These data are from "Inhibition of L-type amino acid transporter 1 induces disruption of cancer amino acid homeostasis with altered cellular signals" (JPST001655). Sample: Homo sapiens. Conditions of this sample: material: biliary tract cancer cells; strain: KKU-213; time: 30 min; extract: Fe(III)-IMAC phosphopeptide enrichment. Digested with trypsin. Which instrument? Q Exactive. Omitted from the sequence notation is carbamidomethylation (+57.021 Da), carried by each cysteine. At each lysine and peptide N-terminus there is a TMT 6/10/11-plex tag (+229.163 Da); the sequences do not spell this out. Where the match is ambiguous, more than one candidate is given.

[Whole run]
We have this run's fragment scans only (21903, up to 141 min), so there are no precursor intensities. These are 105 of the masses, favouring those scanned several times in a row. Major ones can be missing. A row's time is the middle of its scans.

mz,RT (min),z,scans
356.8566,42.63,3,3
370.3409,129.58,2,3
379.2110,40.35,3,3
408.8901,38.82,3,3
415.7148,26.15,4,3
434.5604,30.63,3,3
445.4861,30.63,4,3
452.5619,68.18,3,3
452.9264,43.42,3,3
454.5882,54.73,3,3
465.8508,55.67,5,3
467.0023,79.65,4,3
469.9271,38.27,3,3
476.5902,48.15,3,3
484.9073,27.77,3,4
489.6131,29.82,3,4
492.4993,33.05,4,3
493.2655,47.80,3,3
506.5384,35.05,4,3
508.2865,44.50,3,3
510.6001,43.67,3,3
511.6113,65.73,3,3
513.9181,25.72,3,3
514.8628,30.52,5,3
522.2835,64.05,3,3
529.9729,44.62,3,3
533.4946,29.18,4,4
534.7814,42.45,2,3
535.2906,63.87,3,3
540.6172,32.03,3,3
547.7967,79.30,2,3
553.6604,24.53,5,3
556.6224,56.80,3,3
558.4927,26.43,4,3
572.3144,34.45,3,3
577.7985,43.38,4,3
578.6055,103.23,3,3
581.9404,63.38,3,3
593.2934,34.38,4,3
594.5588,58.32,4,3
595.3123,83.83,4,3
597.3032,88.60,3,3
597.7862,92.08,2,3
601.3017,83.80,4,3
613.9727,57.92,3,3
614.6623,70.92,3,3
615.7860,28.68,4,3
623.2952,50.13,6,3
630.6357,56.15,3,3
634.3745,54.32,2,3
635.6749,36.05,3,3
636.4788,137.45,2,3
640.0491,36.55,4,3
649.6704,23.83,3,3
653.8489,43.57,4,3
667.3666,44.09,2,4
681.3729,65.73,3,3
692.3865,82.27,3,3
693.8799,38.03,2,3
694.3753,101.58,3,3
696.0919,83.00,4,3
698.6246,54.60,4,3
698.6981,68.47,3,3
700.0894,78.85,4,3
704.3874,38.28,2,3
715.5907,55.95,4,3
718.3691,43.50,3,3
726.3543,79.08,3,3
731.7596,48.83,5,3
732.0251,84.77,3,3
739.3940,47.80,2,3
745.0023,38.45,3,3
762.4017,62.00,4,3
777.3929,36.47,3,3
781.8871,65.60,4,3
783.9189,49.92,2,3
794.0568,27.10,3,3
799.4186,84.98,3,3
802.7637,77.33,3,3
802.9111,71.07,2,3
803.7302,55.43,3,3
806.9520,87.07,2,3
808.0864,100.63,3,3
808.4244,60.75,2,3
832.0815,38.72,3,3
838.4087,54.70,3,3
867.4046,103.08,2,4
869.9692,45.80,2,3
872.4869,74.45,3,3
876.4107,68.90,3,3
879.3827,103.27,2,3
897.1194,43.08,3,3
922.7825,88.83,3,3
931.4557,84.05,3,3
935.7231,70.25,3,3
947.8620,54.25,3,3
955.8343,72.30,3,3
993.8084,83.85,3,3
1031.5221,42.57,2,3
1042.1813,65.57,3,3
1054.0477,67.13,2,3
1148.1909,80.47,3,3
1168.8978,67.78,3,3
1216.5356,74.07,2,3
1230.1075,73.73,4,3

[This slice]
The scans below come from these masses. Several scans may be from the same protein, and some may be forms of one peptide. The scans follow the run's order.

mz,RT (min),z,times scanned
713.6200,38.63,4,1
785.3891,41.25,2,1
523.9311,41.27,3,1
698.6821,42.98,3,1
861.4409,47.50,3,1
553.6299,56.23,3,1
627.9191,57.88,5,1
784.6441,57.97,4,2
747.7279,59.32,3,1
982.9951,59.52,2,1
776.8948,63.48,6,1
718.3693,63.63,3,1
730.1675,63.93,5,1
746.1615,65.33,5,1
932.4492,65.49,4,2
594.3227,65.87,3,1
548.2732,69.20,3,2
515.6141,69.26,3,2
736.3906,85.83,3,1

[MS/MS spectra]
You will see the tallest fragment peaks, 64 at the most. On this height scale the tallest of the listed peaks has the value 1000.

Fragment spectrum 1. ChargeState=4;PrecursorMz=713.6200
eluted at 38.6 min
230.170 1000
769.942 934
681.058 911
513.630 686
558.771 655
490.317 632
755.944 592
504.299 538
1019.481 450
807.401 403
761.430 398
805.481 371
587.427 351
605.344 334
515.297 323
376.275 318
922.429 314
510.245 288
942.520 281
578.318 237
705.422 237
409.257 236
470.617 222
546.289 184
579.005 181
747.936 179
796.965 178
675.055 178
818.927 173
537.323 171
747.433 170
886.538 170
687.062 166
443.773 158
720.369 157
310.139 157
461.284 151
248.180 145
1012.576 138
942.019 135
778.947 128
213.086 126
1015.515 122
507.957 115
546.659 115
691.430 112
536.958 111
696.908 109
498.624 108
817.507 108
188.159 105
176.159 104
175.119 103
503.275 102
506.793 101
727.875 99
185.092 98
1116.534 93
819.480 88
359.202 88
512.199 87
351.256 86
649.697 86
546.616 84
Assignments: 230.170 -> tag ion; 769.942 -> b9-H3PO4(2+); 558.771 -> y8(2+); 490.317 -> y2; 1019.481 -> y7; 807.401 -> y5; 587.427 -> b1; 605.344 -> y3; 376.275 -> y1; 922.429 -> y6; 510.245 -> y7(2+); 705.422 -> b8-H3PO4(2+); 546.289 -> b9(3+); 818.927 -> b9(2+); 720.369 -> y4; 310.139 -> PPD internal; 503.275 -> b8(3+); 1116.534 -> y8; 819.480 -> b10-H3PO4(2+); 512.199 -> PPDSD internal
Top candidate: KRPS[+79.9663]RSQEEVPPDSDDNK (prob. 60%); or KRPSRS[+79.9663]QEEVPPDSDDNK (prob. 40%)
Localization is not certain.
Protein: Inverted formin-2 (INF2, Q27J81)

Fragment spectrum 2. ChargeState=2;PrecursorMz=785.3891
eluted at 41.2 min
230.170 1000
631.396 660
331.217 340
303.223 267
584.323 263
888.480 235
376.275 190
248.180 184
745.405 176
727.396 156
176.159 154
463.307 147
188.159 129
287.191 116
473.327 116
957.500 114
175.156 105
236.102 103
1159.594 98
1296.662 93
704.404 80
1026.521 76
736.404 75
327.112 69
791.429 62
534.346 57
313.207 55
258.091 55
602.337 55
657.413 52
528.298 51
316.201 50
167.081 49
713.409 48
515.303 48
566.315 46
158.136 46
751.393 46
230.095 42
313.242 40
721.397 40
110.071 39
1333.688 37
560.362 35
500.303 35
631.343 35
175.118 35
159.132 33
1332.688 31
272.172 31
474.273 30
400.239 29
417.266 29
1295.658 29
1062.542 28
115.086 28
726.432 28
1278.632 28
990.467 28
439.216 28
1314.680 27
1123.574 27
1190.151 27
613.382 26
Assignments: 230.170 -> tag ion; 631.396 -> y4; 331.217 -> b1; 303.223 -> a1; 584.323 -> b4-H3PO4; 888.480 -> y6; 376.275 -> y1; 463.307 -> y2; 957.500 -> y7-H3PO4; 736.404 -> precursor-H3PO4(2+); 791.429 -> y5; 534.346 -> y3; 515.303 -> b3; 613.382 -> y4-H2O
Top candidate: TPSS[+79.9663]PCPASK (prob. 98%)
Protein: Inner centromere protein (INCENP, Q9NQS7)

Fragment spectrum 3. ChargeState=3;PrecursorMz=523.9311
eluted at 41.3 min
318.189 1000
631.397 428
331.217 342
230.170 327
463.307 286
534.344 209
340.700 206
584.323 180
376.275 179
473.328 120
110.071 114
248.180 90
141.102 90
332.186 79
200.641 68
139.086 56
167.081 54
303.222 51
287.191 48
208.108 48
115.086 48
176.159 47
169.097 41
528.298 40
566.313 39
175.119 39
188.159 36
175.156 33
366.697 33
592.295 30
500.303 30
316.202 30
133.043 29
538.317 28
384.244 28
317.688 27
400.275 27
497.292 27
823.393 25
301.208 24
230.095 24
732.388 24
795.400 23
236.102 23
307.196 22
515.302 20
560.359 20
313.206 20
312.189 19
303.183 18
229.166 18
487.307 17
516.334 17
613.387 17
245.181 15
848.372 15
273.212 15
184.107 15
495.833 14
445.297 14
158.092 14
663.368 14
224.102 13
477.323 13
The same neutral mass as scan 2, at another charge and at about the same time. The peaks in common include scan 2's b1, b3, y1, y2, y3 and y4.
Assignments: 631.397 -> y4; 331.217 -> b1; 230.170 -> tag ion; 463.307 -> y2; 534.344 -> y3; 584.323 -> b4-H3PO4; 376.275 -> y1; 303.222 -> a1; 316.202 -> y4(2+); 133.043 -> imm C(cam); 400.275 -> a2; 497.292 -> b3-H2O; 307.196 -> y4-H2O(2+); 515.302 -> b3; 487.307 -> a3; 516.334 -> y3-H2O; 613.387 -> y4-H2O; 445.297 -> y2-H2O
Top candidate: TPSS[+79.9663]PCPASK (prob. 98%)
Protein: Inner centromere protein (INCENP, Q9NQS7)

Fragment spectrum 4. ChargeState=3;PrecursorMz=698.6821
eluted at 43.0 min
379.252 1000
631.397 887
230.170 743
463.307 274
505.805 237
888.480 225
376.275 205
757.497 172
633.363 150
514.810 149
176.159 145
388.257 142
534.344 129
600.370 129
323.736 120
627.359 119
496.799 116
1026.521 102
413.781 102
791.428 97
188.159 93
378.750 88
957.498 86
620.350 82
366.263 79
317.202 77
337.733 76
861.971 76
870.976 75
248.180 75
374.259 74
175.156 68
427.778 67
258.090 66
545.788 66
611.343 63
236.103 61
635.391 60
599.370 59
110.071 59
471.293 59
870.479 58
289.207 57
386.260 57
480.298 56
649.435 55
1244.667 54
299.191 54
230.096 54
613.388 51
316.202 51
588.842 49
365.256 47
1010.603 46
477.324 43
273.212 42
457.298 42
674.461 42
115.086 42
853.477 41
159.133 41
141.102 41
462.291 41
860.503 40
Relative to scan 3, this peptide measures about 524.25 Da heavier. Recurring here: that scan's y1, y2, y3, y4 and y4(2+).
Assignments: 379.252 -> b3-H3PO4(2+); 631.397 -> y4; 230.170 -> tag ion; 463.307 -> y2; 888.480 -> y6; 376.275 -> y1; 757.497 -> b3-H3PO4; 534.344 -> y3; 791.428 -> y5; 957.498 -> y7-H3PO4; 317.202 -> b1; 337.733 -> b2(2+); 427.778 -> b4-H3PO4(2+); 258.090 -> PC internal; 471.293 -> b5-H3PO4(2+); 289.207 -> a1; 230.096 -> PC-CO internal; 613.388 -> y4-H2O; 316.202 -> y4(2+); 674.461 -> b2
Top candidate: SKT[+79.9663]PSS[+79.9663]PCPASK (prob. 95%)
Protein: Inner centromere protein (INCENP, Q9NQS7)

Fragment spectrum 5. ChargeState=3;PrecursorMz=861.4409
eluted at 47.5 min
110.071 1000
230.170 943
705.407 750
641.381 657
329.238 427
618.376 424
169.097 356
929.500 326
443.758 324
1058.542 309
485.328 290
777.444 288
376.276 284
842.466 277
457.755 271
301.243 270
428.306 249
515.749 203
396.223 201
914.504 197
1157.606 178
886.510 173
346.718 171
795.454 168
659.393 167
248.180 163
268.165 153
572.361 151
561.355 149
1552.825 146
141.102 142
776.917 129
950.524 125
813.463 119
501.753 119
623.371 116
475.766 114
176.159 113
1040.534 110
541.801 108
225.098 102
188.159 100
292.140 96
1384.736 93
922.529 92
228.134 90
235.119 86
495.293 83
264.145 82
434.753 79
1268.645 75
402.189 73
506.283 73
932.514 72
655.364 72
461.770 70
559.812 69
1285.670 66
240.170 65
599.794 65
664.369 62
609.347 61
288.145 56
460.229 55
Assignments: 110.071 -> imm H; 230.170 -> tag ion; 705.407 -> y5; 641.381 -> b5-H3PO4; 329.238 -> b1; 618.376 -> y4; 169.097 -> PA internal; 929.500 -> y7; 1058.542 -> y8; 485.328 -> b3; 376.276 -> y1; 842.466 -> y6; 301.243 -> a1; 428.306 -> b2; 515.749 -> b8(2+); 396.223 -> PAVQ internal; 1157.606 -> y9; 795.454 -> b7-H3PO4; 268.165 -> PAV internal; 572.361 -> b4; 561.355 -> y3; 1552.825 -> y13; 141.102 -> PA-CO internal; 776.917 -> y13(2+); 1040.534 -> y8-H2O; 225.098 -> SH internal; 292.140 -> PGH internal; 1384.736 -> y11; 228.134 -> VQ internal; 235.119 -> HP internal; 495.293 -> PAVQV internal; 1268.645 -> y10-NH3; 932.514 -> b8-H3PO4; 1285.670 -> y10; 599.794 -> b10(2+); 664.369 -> b12-H3PO4(2+); 460.229 -> PGHPA internal
Top candidate: VVGSS[+79.9663]PGHPAVQVESHSGGQK (prob. 98%)
Protein: BRD4-interacting chromatin-remodeling complex-associated protein-like (BICRAL, Q6AI39)

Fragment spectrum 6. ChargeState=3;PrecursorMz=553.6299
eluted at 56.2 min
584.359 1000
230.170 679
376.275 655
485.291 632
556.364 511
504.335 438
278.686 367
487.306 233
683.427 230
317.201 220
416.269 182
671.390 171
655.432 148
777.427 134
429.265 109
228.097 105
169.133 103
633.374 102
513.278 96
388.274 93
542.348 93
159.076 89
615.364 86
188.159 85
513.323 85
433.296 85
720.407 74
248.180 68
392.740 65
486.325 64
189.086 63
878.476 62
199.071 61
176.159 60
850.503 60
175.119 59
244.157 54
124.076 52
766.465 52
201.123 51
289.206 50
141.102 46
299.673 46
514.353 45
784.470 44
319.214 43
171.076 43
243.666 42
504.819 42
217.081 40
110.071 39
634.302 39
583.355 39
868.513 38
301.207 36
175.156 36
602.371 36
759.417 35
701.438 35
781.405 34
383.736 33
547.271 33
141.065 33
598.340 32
Assignments: 584.359 -> b4-H3PO4; 230.170 -> tag ion; 376.275 -> y1; 485.291 -> b3-H3PO4; 504.335 -> y2; 487.306 -> y2-NH3; 683.427 -> b5-H3PO4; 317.201 -> b1; 416.269 -> b2; 777.427 -> y5; 633.374 -> y3; 388.274 -> a2; 159.076 -> TG internal; 615.364 -> y3-H2O; 720.407 -> y4; 486.325 -> y2-H2O; 189.086 -> SE-CO internal; 878.476 -> y6; 199.071 -> SE-H2O internal; 244.157 -> y2-NH3(2+); 201.123 -> VT internal; 289.206 -> a1; 784.470 -> b6-H3PO4; 217.081 -> SE internal; 759.417 -> y5-H2O; 781.405 -> b5; 141.065 -> TG-H2O internal
Top candidate: SVS[+79.9663]VVTGSEQK (prob. 99%)
Protein: Centrosomal protein of 131 kDa (CEP131, Q9UPN4)

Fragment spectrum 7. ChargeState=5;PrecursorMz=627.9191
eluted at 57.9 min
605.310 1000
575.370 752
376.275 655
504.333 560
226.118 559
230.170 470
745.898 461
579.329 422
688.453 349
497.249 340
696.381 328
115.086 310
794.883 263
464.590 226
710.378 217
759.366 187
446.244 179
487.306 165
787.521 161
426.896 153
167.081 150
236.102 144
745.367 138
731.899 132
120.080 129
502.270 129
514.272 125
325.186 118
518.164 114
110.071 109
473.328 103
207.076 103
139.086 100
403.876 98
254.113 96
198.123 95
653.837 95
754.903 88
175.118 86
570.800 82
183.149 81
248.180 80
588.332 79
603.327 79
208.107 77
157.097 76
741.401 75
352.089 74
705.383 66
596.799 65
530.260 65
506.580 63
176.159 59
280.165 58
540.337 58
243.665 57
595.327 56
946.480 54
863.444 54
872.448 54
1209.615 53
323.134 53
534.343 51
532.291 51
Assignments: 605.310 -> b9-H3PO4(2+); 575.370 -> y3; 376.275 -> y1; 504.333 -> y2; 226.118 -> PQ internal; 230.170 -> tag ion; 745.898 -> b12-H3PO4(2+); 688.453 -> y4; 794.883 -> b12(2+); 710.378 -> b11-H3PO4(2+); 759.366 -> b11(2+); 446.244 -> b2; 487.306 -> y2-NH3; 787.521 -> y5; 502.270 -> b7(2+); 325.186 -> PQV internal; 110.071 -> imm H; 198.123 -> PQ-CO internal; 653.837 -> b10-H3PO4(2+); 570.800 -> b8(2+); 352.089 -> PSS[+79.9663] internal; 530.260 -> b12(3+); 506.580 -> b11(3+); 1209.615 -> b9-H3PO4
Top candidate: TDSQSVRHS[+79.9663]PIAPSS[+79.9663]PSPQVLAQK (prob. 55%); or TDSQSVRHS[+79.9663]PIAPSSPS[+79.9663]PQVLAQK (prob. 30%); or TDSQSVRHS[+79.9663]PIAPS[+79.9663]SPSPQVLAQK (prob. 10%)
Localization is not certain.
Protein: Inner centromere protein (INCENP, Q9NQS7)

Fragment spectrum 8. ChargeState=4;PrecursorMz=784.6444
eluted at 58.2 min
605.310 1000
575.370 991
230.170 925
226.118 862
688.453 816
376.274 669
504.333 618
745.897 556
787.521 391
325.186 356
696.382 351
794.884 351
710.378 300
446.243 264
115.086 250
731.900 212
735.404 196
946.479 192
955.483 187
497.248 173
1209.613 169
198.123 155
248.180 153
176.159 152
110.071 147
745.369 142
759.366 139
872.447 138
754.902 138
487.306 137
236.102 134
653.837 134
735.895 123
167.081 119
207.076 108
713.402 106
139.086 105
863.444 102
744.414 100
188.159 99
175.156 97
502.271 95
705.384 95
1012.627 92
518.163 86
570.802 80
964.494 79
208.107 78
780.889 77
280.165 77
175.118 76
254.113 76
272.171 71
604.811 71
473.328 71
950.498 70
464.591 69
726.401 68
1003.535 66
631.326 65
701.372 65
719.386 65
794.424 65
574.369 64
Assignments: 605.310 -> b9-H3PO4(2+); 575.370 -> y3; 230.170 -> tag ion; 226.118 -> PQ internal; 688.453 -> y4; 376.274 -> y1; 504.333 -> y2; 745.897 -> b12-H3PO4(2+); 787.521 -> y5; 325.186 -> PQV internal; 794.884 -> b12(2+); 710.378 -> b11-H3PO4(2+); 446.243 -> b2; 1209.613 -> b9-H3PO4; 198.123 -> PQ-CO internal; 110.071 -> imm H; 759.366 -> b11(2+); 487.306 -> y2-NH3; 653.837 -> b10-H3PO4(2+); 502.271 -> b7(2+); 1012.627 -> y7; 570.802 -> b8(2+); 1003.535 -> b7; 794.424 -> b13-H3PO4(2+)
Top candidate: TDSQSVRHS[+79.9663]PIAPSS[+79.9663]PSPQVLAQK (prob. 55%); or TDSQSVRHS[+79.9663]PIAPSSPS[+79.9663]PQVLAQK (prob. 35%); or TDSQSVRHS[+79.9663]PIAPS[+79.9663]SPSPQVLAQK (prob. 10%)
Localization is not certain.
Protein: Inner centromere protein (INCENP, Q9NQS7)

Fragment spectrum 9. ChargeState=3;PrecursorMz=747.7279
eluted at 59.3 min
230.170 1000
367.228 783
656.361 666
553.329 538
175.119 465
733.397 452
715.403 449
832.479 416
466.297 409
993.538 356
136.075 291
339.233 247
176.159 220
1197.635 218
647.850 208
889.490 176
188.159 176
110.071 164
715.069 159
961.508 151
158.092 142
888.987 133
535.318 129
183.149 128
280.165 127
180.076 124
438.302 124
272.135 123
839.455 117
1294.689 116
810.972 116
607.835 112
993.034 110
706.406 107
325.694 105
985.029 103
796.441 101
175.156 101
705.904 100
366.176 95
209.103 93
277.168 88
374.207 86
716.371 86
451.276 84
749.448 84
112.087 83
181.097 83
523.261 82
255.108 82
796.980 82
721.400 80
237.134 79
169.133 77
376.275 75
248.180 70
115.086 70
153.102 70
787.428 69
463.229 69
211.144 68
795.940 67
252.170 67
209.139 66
Assignments: 230.170 -> tag ion; 367.228 -> b1; 656.361 -> y11(2+); 553.329 -> b3; 175.119 -> y1; 733.397 -> y6; 466.297 -> b2; 136.075 -> imm Y; 339.233 -> a1; 1197.635 -> y10-NH3; 647.850 -> y11-NH3(2+); 889.490 -> y16-H3PO4(2+) isotope; 110.071 -> imm H; 715.069 -> precursor-H3PO4(3+); 961.508 -> y8; 158.092 -> y1-NH3; 888.987 -> y16-H3PO4(2+); 535.318 -> b3-H2O; 183.149 -> PI-CO internal; 438.302 -> a2; 272.135 -> y2-NH3; 839.455 -> y15-H3PO4(2+); 1294.689 -> y11-NH3; 810.972 -> b13-H3PO4(2+); 607.835 -> y10(2+); 706.406 -> b11-H3PO4(2+) isotope; 325.694 -> b4(2+); 796.441 -> y14-H3PO4(2+) isotope; 705.904 -> b11-H3PO4(2+); 277.168 -> b3(2+); 374.207 -> PIY internal; 716.371 -> y6-NH3; 749.448 -> b5; 112.087 -> imm R-NH3; 523.261 -> y4; 211.144 -> PI internal; 795.940 -> y14-H3PO4(2+)
Top candidate: HVSPVT[+79.9663]PPREVPIYANR (prob. 99%)
Protein: Disintegrin and metalloproteinase domain-containing protein 9 (ADAM9, Q13443)

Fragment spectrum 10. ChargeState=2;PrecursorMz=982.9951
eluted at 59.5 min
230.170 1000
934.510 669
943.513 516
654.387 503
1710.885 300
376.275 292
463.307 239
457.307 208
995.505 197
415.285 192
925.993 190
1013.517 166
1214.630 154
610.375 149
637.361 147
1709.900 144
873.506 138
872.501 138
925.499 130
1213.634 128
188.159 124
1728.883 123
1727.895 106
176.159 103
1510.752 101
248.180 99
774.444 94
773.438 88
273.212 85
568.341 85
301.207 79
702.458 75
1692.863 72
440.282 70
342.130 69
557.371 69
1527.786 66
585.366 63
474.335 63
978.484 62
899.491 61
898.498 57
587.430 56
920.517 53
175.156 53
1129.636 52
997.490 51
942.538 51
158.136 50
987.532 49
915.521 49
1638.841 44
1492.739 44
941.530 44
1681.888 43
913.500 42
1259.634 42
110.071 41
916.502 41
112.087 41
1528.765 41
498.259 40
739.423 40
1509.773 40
Assignments: 230.170 -> tag ion; 654.387 -> b4-H3PO4; 376.275 -> y1; 463.307 -> y2; 457.307 -> b2; 995.505 -> b7-H3PO4; 1214.630 -> y8 isotope; 610.375 -> y3; 873.506 -> y5 isotope; 872.501 -> y5; 1213.634 -> y8; 773.438 -> y4; 273.212 -> a1; 568.341 -> b3-NH3; 301.207 -> b1; 440.282 -> b2-NH3; 342.130 -> PED internal; 557.371 -> a3; 585.366 -> b3; 987.532 -> y6; 112.087 -> imm R-NH3; 498.259 -> b7-H3PO4(2+)
Top candidate: ARQS[+79.9663]PEDVYFSK (prob. 99%)
Protein: Ephrin type-A receptor 2 (EPHA2, P29317)

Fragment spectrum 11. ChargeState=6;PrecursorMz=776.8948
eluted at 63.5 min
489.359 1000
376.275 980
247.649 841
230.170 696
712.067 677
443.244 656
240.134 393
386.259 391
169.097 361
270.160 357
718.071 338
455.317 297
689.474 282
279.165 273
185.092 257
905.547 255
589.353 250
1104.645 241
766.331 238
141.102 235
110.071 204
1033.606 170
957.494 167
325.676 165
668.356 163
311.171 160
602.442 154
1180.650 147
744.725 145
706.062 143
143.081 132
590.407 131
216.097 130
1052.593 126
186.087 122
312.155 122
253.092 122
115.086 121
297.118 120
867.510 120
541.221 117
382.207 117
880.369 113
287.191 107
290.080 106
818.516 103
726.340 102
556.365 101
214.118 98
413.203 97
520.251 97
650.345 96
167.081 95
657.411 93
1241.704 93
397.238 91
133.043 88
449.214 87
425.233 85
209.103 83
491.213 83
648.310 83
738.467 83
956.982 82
Assignments: 489.359 -> y2; 376.275 -> y1; 230.170 -> tag ion; 443.244 -> b3-H3PO4; 240.134 -> PAA internal; 689.474 -> y4; 905.547 -> y6; 1104.645 -> y8; 766.331 -> b5; 110.071 -> imm H; 1033.606 -> y7; 668.356 -> b5-H3PO4; 311.171 -> PAAA internal; 602.442 -> y3; 312.155 -> PVD internal; 867.510 -> PKPSVE internal; 541.221 -> b3; 382.207 -> PAAAA internal; 880.369 -> b6; 287.191 -> b1; 818.516 -> y5; 556.365 -> TPK internal; 214.118 -> AAA internal; 413.203 -> PSVE internal; 520.251 -> PVDHA internal; 657.411 -> TTPK internal; 1241.704 -> y9; 133.043 -> imm C(cam); 449.214 -> PVDH internal; 648.310 -> PVDHAQ internal; 738.467 -> PKPSV internal; 956.982 -> y15(2+)
Top candidate: GSS[+79.9663]PQNTTTPKPSVEGQQPAAAAACEPVDHAQSESILK (prob. 70%); or GS[+79.9663]SPQNTTTPKPSVEGQQPAAAAACEPVDHAQSESILK (prob. 20%)
Localization is not certain.
Protein: Inverted formin-2 (INF2, Q27J81)

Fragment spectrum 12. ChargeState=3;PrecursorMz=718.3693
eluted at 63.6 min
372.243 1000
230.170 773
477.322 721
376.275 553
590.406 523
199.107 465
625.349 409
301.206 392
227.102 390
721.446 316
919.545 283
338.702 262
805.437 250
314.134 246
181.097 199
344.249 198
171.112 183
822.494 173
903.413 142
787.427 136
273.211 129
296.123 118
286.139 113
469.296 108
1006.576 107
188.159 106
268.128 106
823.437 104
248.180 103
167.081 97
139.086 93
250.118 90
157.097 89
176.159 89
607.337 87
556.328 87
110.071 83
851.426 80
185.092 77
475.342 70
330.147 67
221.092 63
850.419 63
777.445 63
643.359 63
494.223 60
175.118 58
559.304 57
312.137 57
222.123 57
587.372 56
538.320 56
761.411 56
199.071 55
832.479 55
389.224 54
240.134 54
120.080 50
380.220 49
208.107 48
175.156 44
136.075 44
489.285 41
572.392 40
Assignments: 372.243 -> b2; 230.170 -> tag ion; 477.322 -> y2; 376.275 -> y1; 590.406 -> y3; 199.107 -> PT internal; 625.349 -> b5-H3PO4; 301.206 -> b1; 227.102 -> PE internal; 721.446 -> y4; 919.545 -> y6; 314.134 -> PES internal; 181.097 -> PT-H2O internal; 344.249 -> a2; 171.112 -> PT-CO internal; 822.494 -> y5; 903.413 -> b7-H2O; 273.211 -> a1; 296.123 -> PES-H2O internal; 286.139 -> SPT internal; 469.296 -> b3; 1006.576 -> y7; 268.128 -> SPT-H2O internal; 167.081 -> PS-H2O internal; 157.097 -> PS-CO internal; 556.328 -> b4; 185.092 -> PS internal; 330.147 -> PTM internal; 559.304 -> y8-H2O(2+); 312.137 -> PTM-H2O internal; 538.320 -> b4-H2O; 572.392 -> y3-H2O
Top candidate: AAPSS[+79.9663]PTPESPTMLTK (prob. 60%); or AAPSSPT[+79.9663]PESPTMLTK (prob. 35%)
Localization is not certain.
Protein: Inner centromere protein (INCENP, Q9NQS7)

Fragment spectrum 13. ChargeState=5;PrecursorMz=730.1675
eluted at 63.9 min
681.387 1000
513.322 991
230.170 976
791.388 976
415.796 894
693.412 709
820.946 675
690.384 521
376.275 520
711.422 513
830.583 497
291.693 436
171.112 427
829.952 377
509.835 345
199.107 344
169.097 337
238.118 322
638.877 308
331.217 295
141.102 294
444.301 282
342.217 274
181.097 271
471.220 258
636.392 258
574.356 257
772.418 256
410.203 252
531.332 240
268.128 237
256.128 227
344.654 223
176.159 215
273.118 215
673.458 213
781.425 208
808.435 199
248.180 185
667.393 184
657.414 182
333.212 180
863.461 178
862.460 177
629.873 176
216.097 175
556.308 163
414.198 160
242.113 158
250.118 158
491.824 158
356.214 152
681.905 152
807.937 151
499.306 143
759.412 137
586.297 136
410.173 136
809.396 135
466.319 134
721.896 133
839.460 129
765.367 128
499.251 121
Assignments: 513.322 -> b3-H3PO4; 230.170 -> tag ion; 791.388 -> b5-H2O; 415.796 -> y3(2+); 376.275 -> y1; 711.422 -> b5-H3PO4; 830.583 -> y3; 829.952 -> y11-H3PO4(2+); 509.835 -> y5(2+); 238.118 -> PAS-H2O internal; 638.877 -> y7(2+); 331.217 -> b1; 444.301 -> b2; 471.220 -> PTSQG internal; 574.356 -> y6(2+); 256.128 -> PAS internal; 273.118 -> SQG internal; 781.425 -> y10-H3PO4(2+); 629.873 -> y7-H2O(2+); 414.198 -> PTSQ internal; 586.297 -> y11(3+); 809.396 -> b5; 466.319 -> y4(2+); 499.251 -> PASATA internal
Top candidate: TLS[+79.9663]PTPASATAPTSQGIPTS[+79.9663]DEESTPKK (prob. 35%); or TLS[+79.9663]PTPASATAPTSQGIPT[+79.9663]SDEESTPKK (prob. 35%); or TLSPT[+79.9663]PASATAPTSQGIPTS[+79.9663]DEESTPKK (prob. 5%); or TLSPT[+79.9663]PASATAPTSQGIPT[+79.9663]SDEESTPKK (prob. 5%); or another sequence or form (prob. 20%)
Localization is not certain.
Protein: Inner centromere protein (INCENP, Q9NQS7)

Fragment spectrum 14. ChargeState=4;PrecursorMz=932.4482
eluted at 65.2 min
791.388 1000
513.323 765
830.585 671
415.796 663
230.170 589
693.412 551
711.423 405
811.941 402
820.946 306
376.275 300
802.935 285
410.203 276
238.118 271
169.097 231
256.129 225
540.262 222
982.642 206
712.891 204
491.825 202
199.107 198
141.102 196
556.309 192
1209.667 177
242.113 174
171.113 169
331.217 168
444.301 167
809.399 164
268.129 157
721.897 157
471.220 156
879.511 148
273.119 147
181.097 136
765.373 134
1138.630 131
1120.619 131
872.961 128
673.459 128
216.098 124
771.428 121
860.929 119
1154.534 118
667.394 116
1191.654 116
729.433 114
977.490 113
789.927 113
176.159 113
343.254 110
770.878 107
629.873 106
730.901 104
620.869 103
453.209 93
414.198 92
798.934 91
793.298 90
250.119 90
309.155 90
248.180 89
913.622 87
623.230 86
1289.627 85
Assignments: 791.388 -> b5-H2O; 513.323 -> b3-H3PO4; 830.585 -> y3; 415.796 -> y3(2+); 230.170 -> tag ion; 711.423 -> b5-H3PO4; 376.275 -> y1; 238.118 -> PAS-H2O internal; 256.129 -> PAS internal; 1209.667 -> b11-H3PO4; 331.217 -> b1; 444.301 -> b2; 809.399 -> b5; 471.220 -> PTSQG internal; 879.511 -> b7-H3PO4; 273.119 -> SQG internal; 1138.630 -> b10-H3PO4; 977.490 -> b7; 770.878 -> y9-H3PO4(2+); 414.198 -> PTSQ internal; 913.622 -> y4-H3PO4; 1289.627 -> b11-H2O
Top candidate: TLS[+79.9663]PTPASATAPTSQGIPTSDEES[+79.9663]T[+79.9663]PKK (prob. 40%); or TLSPT[+79.9663]PASATAPTSQGIPT[+79.9663]SDEEST[+79.9663]PKK (prob. 15%); or TLSPT[+79.9663]PASATAPTS[+79.9663]QGIPTSDEEST[+79.9663]PKK (prob. 10%); or TLSPT[+79.9663]PASATAPTSQGIPTS[+79.9663]DEEST[+79.9663]PKK (prob. 5%); or another sequence or form (prob. 30%)
Localization is not certain.
Protein: Inner centromere protein (INCENP, Q9NQS7), if the peptide is right

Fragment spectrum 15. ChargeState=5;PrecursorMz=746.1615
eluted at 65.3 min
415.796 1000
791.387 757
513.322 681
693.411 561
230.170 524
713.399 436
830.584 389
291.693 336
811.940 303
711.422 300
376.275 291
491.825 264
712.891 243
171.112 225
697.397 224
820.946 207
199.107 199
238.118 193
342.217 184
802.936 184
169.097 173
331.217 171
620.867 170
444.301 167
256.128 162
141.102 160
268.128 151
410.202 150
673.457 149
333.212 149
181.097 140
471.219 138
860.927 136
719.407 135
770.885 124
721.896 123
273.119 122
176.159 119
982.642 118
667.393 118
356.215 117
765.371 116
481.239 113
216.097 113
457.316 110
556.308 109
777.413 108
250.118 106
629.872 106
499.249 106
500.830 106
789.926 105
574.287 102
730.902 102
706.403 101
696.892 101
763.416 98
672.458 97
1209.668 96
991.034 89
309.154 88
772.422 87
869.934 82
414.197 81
Assignments: 415.796 -> y3(2+); 791.387 -> b5-H2O; 513.322 -> b3-H2O; 230.170 -> tag ion; 830.584 -> y3; 711.422 -> b5-H3PO4; 376.275 -> y1; 238.118 -> PAS-H2O internal; 331.217 -> b1; 444.301 -> b2; 256.128 -> PAS internal; 471.219 -> PTSQG internal; 770.885 -> y9-H3PO4(2+); 273.119 -> SQG internal; 457.316 -> y4-H3PO4(2+); 629.872 -> y7-H3PO4(2+); 499.249 -> PASATA internal; 500.830 -> y5-H3PO4(2+); 1209.668 -> b11-H3PO4; 869.934 -> y11-H3PO4(2+); 414.197 -> PTSQ internal
Top candidate: TLSPT[+79.9663]PASATAPTSQGIPTS[+79.9663]DEEST[+79.9663]PKK (prob. 40%); or TLSPT[+79.9663]PASATAPTSQGIPT[+79.9663]SDEEST[+79.9663]PKK (prob. 35%); or TLS[+79.9663]PTPASATAPTSQGIPT[+79.9663]S[+79.9663]DEESTPKK (prob. 10%); or another sequence or form (prob. 15%)
Localization is not certain.
Protein: Inner centromere protein (INCENP, Q9NQS7)

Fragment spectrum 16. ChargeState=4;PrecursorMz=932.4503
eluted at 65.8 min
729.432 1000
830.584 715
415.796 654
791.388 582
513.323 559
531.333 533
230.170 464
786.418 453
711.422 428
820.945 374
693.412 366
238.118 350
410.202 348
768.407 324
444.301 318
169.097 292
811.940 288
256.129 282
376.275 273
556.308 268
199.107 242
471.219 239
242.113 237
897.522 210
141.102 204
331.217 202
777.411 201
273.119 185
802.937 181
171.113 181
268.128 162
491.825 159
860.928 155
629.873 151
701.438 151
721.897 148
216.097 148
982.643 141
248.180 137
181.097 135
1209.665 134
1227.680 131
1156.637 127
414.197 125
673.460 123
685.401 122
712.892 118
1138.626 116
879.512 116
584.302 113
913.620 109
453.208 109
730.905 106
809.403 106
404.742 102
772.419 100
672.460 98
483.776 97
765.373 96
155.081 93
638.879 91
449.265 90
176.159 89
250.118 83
Assignments: 729.432 -> b5; 830.584 -> y3; 415.796 -> y3(2+); 513.323 -> b3-H2O; 531.333 -> b3; 230.170 -> tag ion; 711.422 -> b5-H2O; 238.118 -> PAS-H2O internal; 444.301 -> b2; 256.129 -> PAS internal; 376.275 -> y1; 897.522 -> b7; 331.217 -> b1; 629.873 -> y7-H2O(2+); 701.438 -> a5; 1209.665 -> b11-H2O; 1227.680 -> b11; 1156.637 -> b10; 1138.626 -> b10-H2O; 879.512 -> b7-H2O; 913.620 -> y4-H2O; 730.905 -> y9-H3PO4(2+); 638.879 -> y7(2+)
Top candidate: TLSPTPASATAPTS[+79.9663]QGIPT[+79.9663]S[+79.9663]DEESTPKK (prob. 25%); or TLSPTPASATAPT[+79.9663]SQGIPT[+79.9663]SDEEST[+79.9663]PKK (prob. 25%); or TLSPTPASATAPT[+79.9663]SQGIPT[+79.9663]S[+79.9663]DEESTPKK (prob. 15%); or TLSPTPASATAPT[+79.9663]S[+79.9663]QGIPTS[+79.9663]DEESTPKK (prob. 10%); or another sequence or form (prob. 25%)
Localization is not certain.
Protein: Inner centromere protein (INCENP, Q9NQS7), if the peptide is right

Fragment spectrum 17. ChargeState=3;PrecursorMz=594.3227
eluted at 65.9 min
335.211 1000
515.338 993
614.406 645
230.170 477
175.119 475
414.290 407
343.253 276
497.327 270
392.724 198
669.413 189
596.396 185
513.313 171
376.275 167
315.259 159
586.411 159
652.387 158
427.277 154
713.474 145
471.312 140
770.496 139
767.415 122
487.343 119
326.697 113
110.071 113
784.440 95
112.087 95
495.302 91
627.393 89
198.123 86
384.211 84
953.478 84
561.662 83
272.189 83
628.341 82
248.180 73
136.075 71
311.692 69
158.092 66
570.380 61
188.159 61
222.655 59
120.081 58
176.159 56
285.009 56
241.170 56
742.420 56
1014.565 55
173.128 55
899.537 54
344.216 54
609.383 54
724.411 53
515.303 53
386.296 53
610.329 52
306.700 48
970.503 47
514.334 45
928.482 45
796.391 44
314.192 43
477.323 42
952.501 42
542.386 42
Assignments: 335.211 -> y6-H3PO4(2+); 515.338 -> b3; 614.406 -> b4; 230.170 -> tag ion; 175.119 -> y1; 414.290 -> b2; 343.253 -> b1; 497.327 -> b3-H2O; 392.724 -> y7-H3PO4(2+); 669.413 -> y6-H3PO4; 596.396 -> b4-H2O; 315.259 -> a1; 586.411 -> a4; 427.277 -> y3-NH3; 713.474 -> b5; 770.496 -> b6; 487.343 -> a3; 784.440 -> y7-H3PO4; 112.087 -> imm R-NH3; 561.662 -> precursor-H3PO4(3+); 272.189 -> y4(2+); 158.092 -> y1-NH3; 222.655 -> y3(2+); 1014.565 -> b8; 899.537 -> b7; 386.296 -> a2; 306.700 -> y5-H3PO4(2+); 970.503 -> y9-H3PO4; 314.192 -> y2-NH3
Top candidate: LATVVGEN[+0.9840]GS[+79.9663]VLRR (prob. 90%)
Protein: Inner centromere protein (INCENP, Q9NQS7)

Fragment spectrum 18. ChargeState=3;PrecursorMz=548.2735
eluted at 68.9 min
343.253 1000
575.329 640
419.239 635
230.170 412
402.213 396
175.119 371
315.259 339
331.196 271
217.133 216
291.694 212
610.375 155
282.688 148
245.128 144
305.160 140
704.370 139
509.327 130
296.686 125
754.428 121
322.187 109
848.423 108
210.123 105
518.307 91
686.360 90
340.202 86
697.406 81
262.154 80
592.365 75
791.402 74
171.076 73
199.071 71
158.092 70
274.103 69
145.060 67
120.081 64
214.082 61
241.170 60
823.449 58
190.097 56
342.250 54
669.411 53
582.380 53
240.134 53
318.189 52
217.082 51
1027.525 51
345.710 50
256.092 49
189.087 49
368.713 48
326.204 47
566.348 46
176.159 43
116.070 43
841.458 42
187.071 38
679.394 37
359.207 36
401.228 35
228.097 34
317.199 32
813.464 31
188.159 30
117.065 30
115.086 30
Assignments: 343.253 -> b1; 575.329 -> y5; 419.239 -> y3; 230.170 -> tag ion; 402.213 -> y3-NH3; 175.119 -> y1; 315.259 -> a1; 217.133 -> PF-CO internal; 610.375 -> b4-H3PO4; 245.128 -> PF internal; 305.160 -> y2-NH3; 704.370 -> y6; 509.327 -> b3-H3PO4; 754.428 -> b6-H3PO4; 322.187 -> y2; 848.423 -> y8; 210.123 -> y3(2+); 518.307 -> y4; 686.360 -> y6-H2O; 697.406 -> b5-H3PO4; 791.402 -> y7; 171.076 -> TS-H2O internal; 199.071 -> SE-H2O internal; 158.092 -> y1-NH3; 274.103 -> GSE internal; 145.060 -> SG internal; 120.081 -> imm F; 217.082 -> SE internal; 1027.525 -> b9-H3PO4; 256.092 -> GSE-H2O internal; 189.087 -> TS internal; 841.458 -> b7-H3PO4; 187.071 -> EG internal; 401.228 -> y3-H2O; 117.065 -> SG-CO internal
Top candidate: LPS[+79.9663]TSGSEGVPFR (prob. 65%); or LPSTS[+79.9663]GSEGVPFR (prob. 20%); or LPST[+79.9663]SGSEGVPFR (prob. 15%)
Localization is not certain.
Protein: Ephrin type-A receptor 2 (EPHA2, P29317)

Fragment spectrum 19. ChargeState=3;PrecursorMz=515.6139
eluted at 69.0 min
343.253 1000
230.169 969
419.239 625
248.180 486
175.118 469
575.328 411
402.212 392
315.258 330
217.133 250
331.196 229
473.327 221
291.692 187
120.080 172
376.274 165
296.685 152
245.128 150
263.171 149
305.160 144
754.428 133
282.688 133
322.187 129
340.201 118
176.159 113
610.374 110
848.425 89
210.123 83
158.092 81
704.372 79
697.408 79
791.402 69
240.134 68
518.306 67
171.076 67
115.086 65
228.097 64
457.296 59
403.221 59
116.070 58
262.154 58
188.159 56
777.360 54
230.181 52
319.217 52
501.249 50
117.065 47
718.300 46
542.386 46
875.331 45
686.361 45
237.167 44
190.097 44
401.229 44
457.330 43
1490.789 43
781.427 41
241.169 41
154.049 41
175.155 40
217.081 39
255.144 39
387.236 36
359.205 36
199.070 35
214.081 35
Assignments: 343.253 -> b1; 230.169 -> tag ion; 419.239 -> y3; 175.118 -> y1; 575.328 -> y5; 402.212 -> y3-NH3; 315.258 -> a1; 217.133 -> PF-CO internal; 120.080 -> imm F; 245.128 -> PF internal; 305.160 -> y2-NH3; 754.428 -> b6; 322.187 -> y2; 610.374 -> b4; 848.425 -> y8; 210.123 -> y3(2+); 158.092 -> y1-NH3; 704.372 -> y6; 697.408 -> b5; 791.402 -> y7; 518.306 -> y4; 171.076 -> S[-18.0106]T internal; 686.361 -> y6-H2O; 401.229 -> y3-H2O; 217.081 -> SE internal; 199.070 -> SE-H2O internal
Top candidate: LPS[-18.0106]TSGSEGVPFR (prob. 35%); or LPSTS[-18.0106]GSEGVPFR (prob. 30%); or LPST[-18.0106]SGSEGVPFR (prob. 20%)
Localization is not certain.
Protein: Ephrin type-A receptor 2 (EPHA2, P29317)

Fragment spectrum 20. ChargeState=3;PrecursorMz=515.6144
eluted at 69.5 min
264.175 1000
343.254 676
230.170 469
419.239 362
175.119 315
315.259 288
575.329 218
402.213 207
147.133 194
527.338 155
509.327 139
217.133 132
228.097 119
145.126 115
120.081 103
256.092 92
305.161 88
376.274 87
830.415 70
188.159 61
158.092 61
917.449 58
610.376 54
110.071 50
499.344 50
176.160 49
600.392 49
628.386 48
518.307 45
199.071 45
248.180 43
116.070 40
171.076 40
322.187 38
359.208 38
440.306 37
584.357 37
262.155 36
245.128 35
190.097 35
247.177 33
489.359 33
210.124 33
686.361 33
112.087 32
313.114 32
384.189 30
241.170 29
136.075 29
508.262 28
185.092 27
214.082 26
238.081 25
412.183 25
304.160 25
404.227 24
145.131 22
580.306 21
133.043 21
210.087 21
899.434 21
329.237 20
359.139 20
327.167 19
Assignments: 343.254 -> b1; 230.170 -> tag ion; 419.239 -> y3; 175.119 -> y1; 315.259 -> a1; 575.329 -> y5; 402.213 -> y3-NH3; 527.338 -> b3; 509.327 -> b3-H2O; 217.133 -> PF-CO internal; 120.081 -> imm F; 256.092 -> GS[-18.0106]E internal; 305.161 -> y2-NH3; 830.415 -> y8; 158.092 -> y1-NH3; 917.449 -> y9; 610.376 -> b4-H2O; 499.344 -> a3; 600.392 -> a4; 628.386 -> b4; 518.307 -> y4; 199.071 -> S[-18.0106]E internal; 171.076 -> S[-18.0106]E-CO internal; 322.187 -> y2; 440.306 -> b2; 245.128 -> PF internal; 210.124 -> y3(2+); 686.361 -> y6-H2O; 112.087 -> imm R-NH3; 313.114 -> GS[-18.0106]EG internal; 185.092 -> PS internal; 214.082 -> SGS[-18.0106] internal; 238.081 -> GS[-18.0106]E-H2O internal; 899.434 -> y9-H2O
Top candidate: LPSTSGS[-18.0106]EGVPFR (prob. 70%); or LPSTS[-18.0106]GSEGVPFR (prob. 15%); or LPSTSGSE[-18.0106]GVPFR (prob. 5%)
Localization is not certain.
Protein: Ephrin type-A receptor 2 (EPHA2, P29317)

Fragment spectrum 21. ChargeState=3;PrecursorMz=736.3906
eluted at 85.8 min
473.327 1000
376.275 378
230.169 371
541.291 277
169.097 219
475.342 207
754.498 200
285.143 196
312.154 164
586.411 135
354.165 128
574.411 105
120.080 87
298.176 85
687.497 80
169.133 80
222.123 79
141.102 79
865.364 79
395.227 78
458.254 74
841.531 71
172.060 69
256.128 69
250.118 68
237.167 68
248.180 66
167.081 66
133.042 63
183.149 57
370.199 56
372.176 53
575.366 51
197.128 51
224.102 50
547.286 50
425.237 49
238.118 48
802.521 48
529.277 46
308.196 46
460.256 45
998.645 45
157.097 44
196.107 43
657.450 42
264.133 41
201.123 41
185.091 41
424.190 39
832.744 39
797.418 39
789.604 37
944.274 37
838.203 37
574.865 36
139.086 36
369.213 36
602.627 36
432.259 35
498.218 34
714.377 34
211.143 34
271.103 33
Assignments: 376.275 -> y1; 230.169 -> tag ion; 541.291 -> b3-H3PO4; 475.342 -> y2; 312.154 -> PVD internal; 574.411 -> y3; 687.497 -> y4; 865.364 -> b5; 458.254 -> b2; 133.042 -> imm C(cam); 425.237 -> PVDL internal; 802.521 -> y5; 998.645 -> y7
Top candidate: NNT[+79.9663]PECLAPVDLVVK (prob. 99%)
Protein: Abasic site processing protein HMCES (HMCES, Q96FZ2)

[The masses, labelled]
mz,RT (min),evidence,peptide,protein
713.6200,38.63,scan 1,KRPS[+79.9663]RSQEEVPPDSDDNK (site uncertain),INF2
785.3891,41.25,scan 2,TPSS[+79.9663]PCPASK,INCENP
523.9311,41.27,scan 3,TPSS[+79.9663]PCPASK,INCENP
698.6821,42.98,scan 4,SKT[+79.9663]PSS[+79.9663]PCPASK,INCENP
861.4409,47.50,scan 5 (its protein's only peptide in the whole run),VVGSS[+79.9663]PGHPAVQVESHSGGQK,BICRAL (rests on one peptide)
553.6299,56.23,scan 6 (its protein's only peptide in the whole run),SVS[+79.9663]VVTGSEQK,CEP131 (rests on one peptide)
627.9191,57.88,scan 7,TDSQSVRHS[+79.9663]PIAPSS[+79.9663]PSPQVLAQK (site uncertain),INCENP
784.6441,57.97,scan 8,TDSQSVRHS[+79.9663]PIAPSS[+79.9663]PSPQVLAQK (site uncertain),INCENP
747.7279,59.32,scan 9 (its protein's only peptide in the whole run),HVSPVT[+79.9663]PPREVPIYANR,ADAM9 (rests on one peptide)
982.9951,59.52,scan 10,ARQS[+79.9663]PEDVYFSK,EPHA2
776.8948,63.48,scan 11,GSS[+79.9663]PQNTTTPKPSVEGQQPAAAAACEPVDHAQSESILK (site uncertain),INF2
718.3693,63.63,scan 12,AAPSS[+79.9663]PTPESPTMLTK (site uncertain),INCENP
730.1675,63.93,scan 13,TLS[+79.9663]PTPASATAPTSQGIPTS[+79.9663]DEESTPKK (site uncertain),INCENP
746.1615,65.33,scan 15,TLSPT[+79.9663]PASATAPTSQGIPTS[+79.9663]DEEST[+79.9663]PKK (site uncertain),INCENP
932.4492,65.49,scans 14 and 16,TLS[+79.9663]PTPASATAPTSQGIPTSDEES[+79.9663]T[+79.9663]PKK (only a guess),"INCENP, if the peptide is right"
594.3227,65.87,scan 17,LATVVGEN[+0.9840]GS[+79.9663]VLRR,INCENP
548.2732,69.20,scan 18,LPS[+79.9663]TSGSEGVPFR (site uncertain),EPHA2
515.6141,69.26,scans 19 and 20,LPSTSGS[-18.0106]EGVPFR (site uncertain),EPHA2
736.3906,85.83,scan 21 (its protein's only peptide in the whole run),NNT[+79.9663]PECLAPVDLVVK,HMCES (rests on one peptide)

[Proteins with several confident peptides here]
- Scans 1 and 11: 2 peptides of Inverted formin-2 (INF2, Q27J81). These scans cover residues 370-407 and 1224-1241 of its 1249 residues.
- Scans 2, 3, 4, 7, 8, 12, 13, 15 and 17: 6 peptides of Inner centromere protein (INCENP, Q9NQS7). These scans cover residues 110-123, 139-154, 195-222, 298-321 and 476-487 of its 918 residues. Scans 14 and 16 may belong here too.
- Scans 10, 18, 19 and 20: 2 peptides of Ephrin type-A receptor 2 (EPHA2, P29317). These scans cover residues 567-578 and 895-907 of its 976 residues.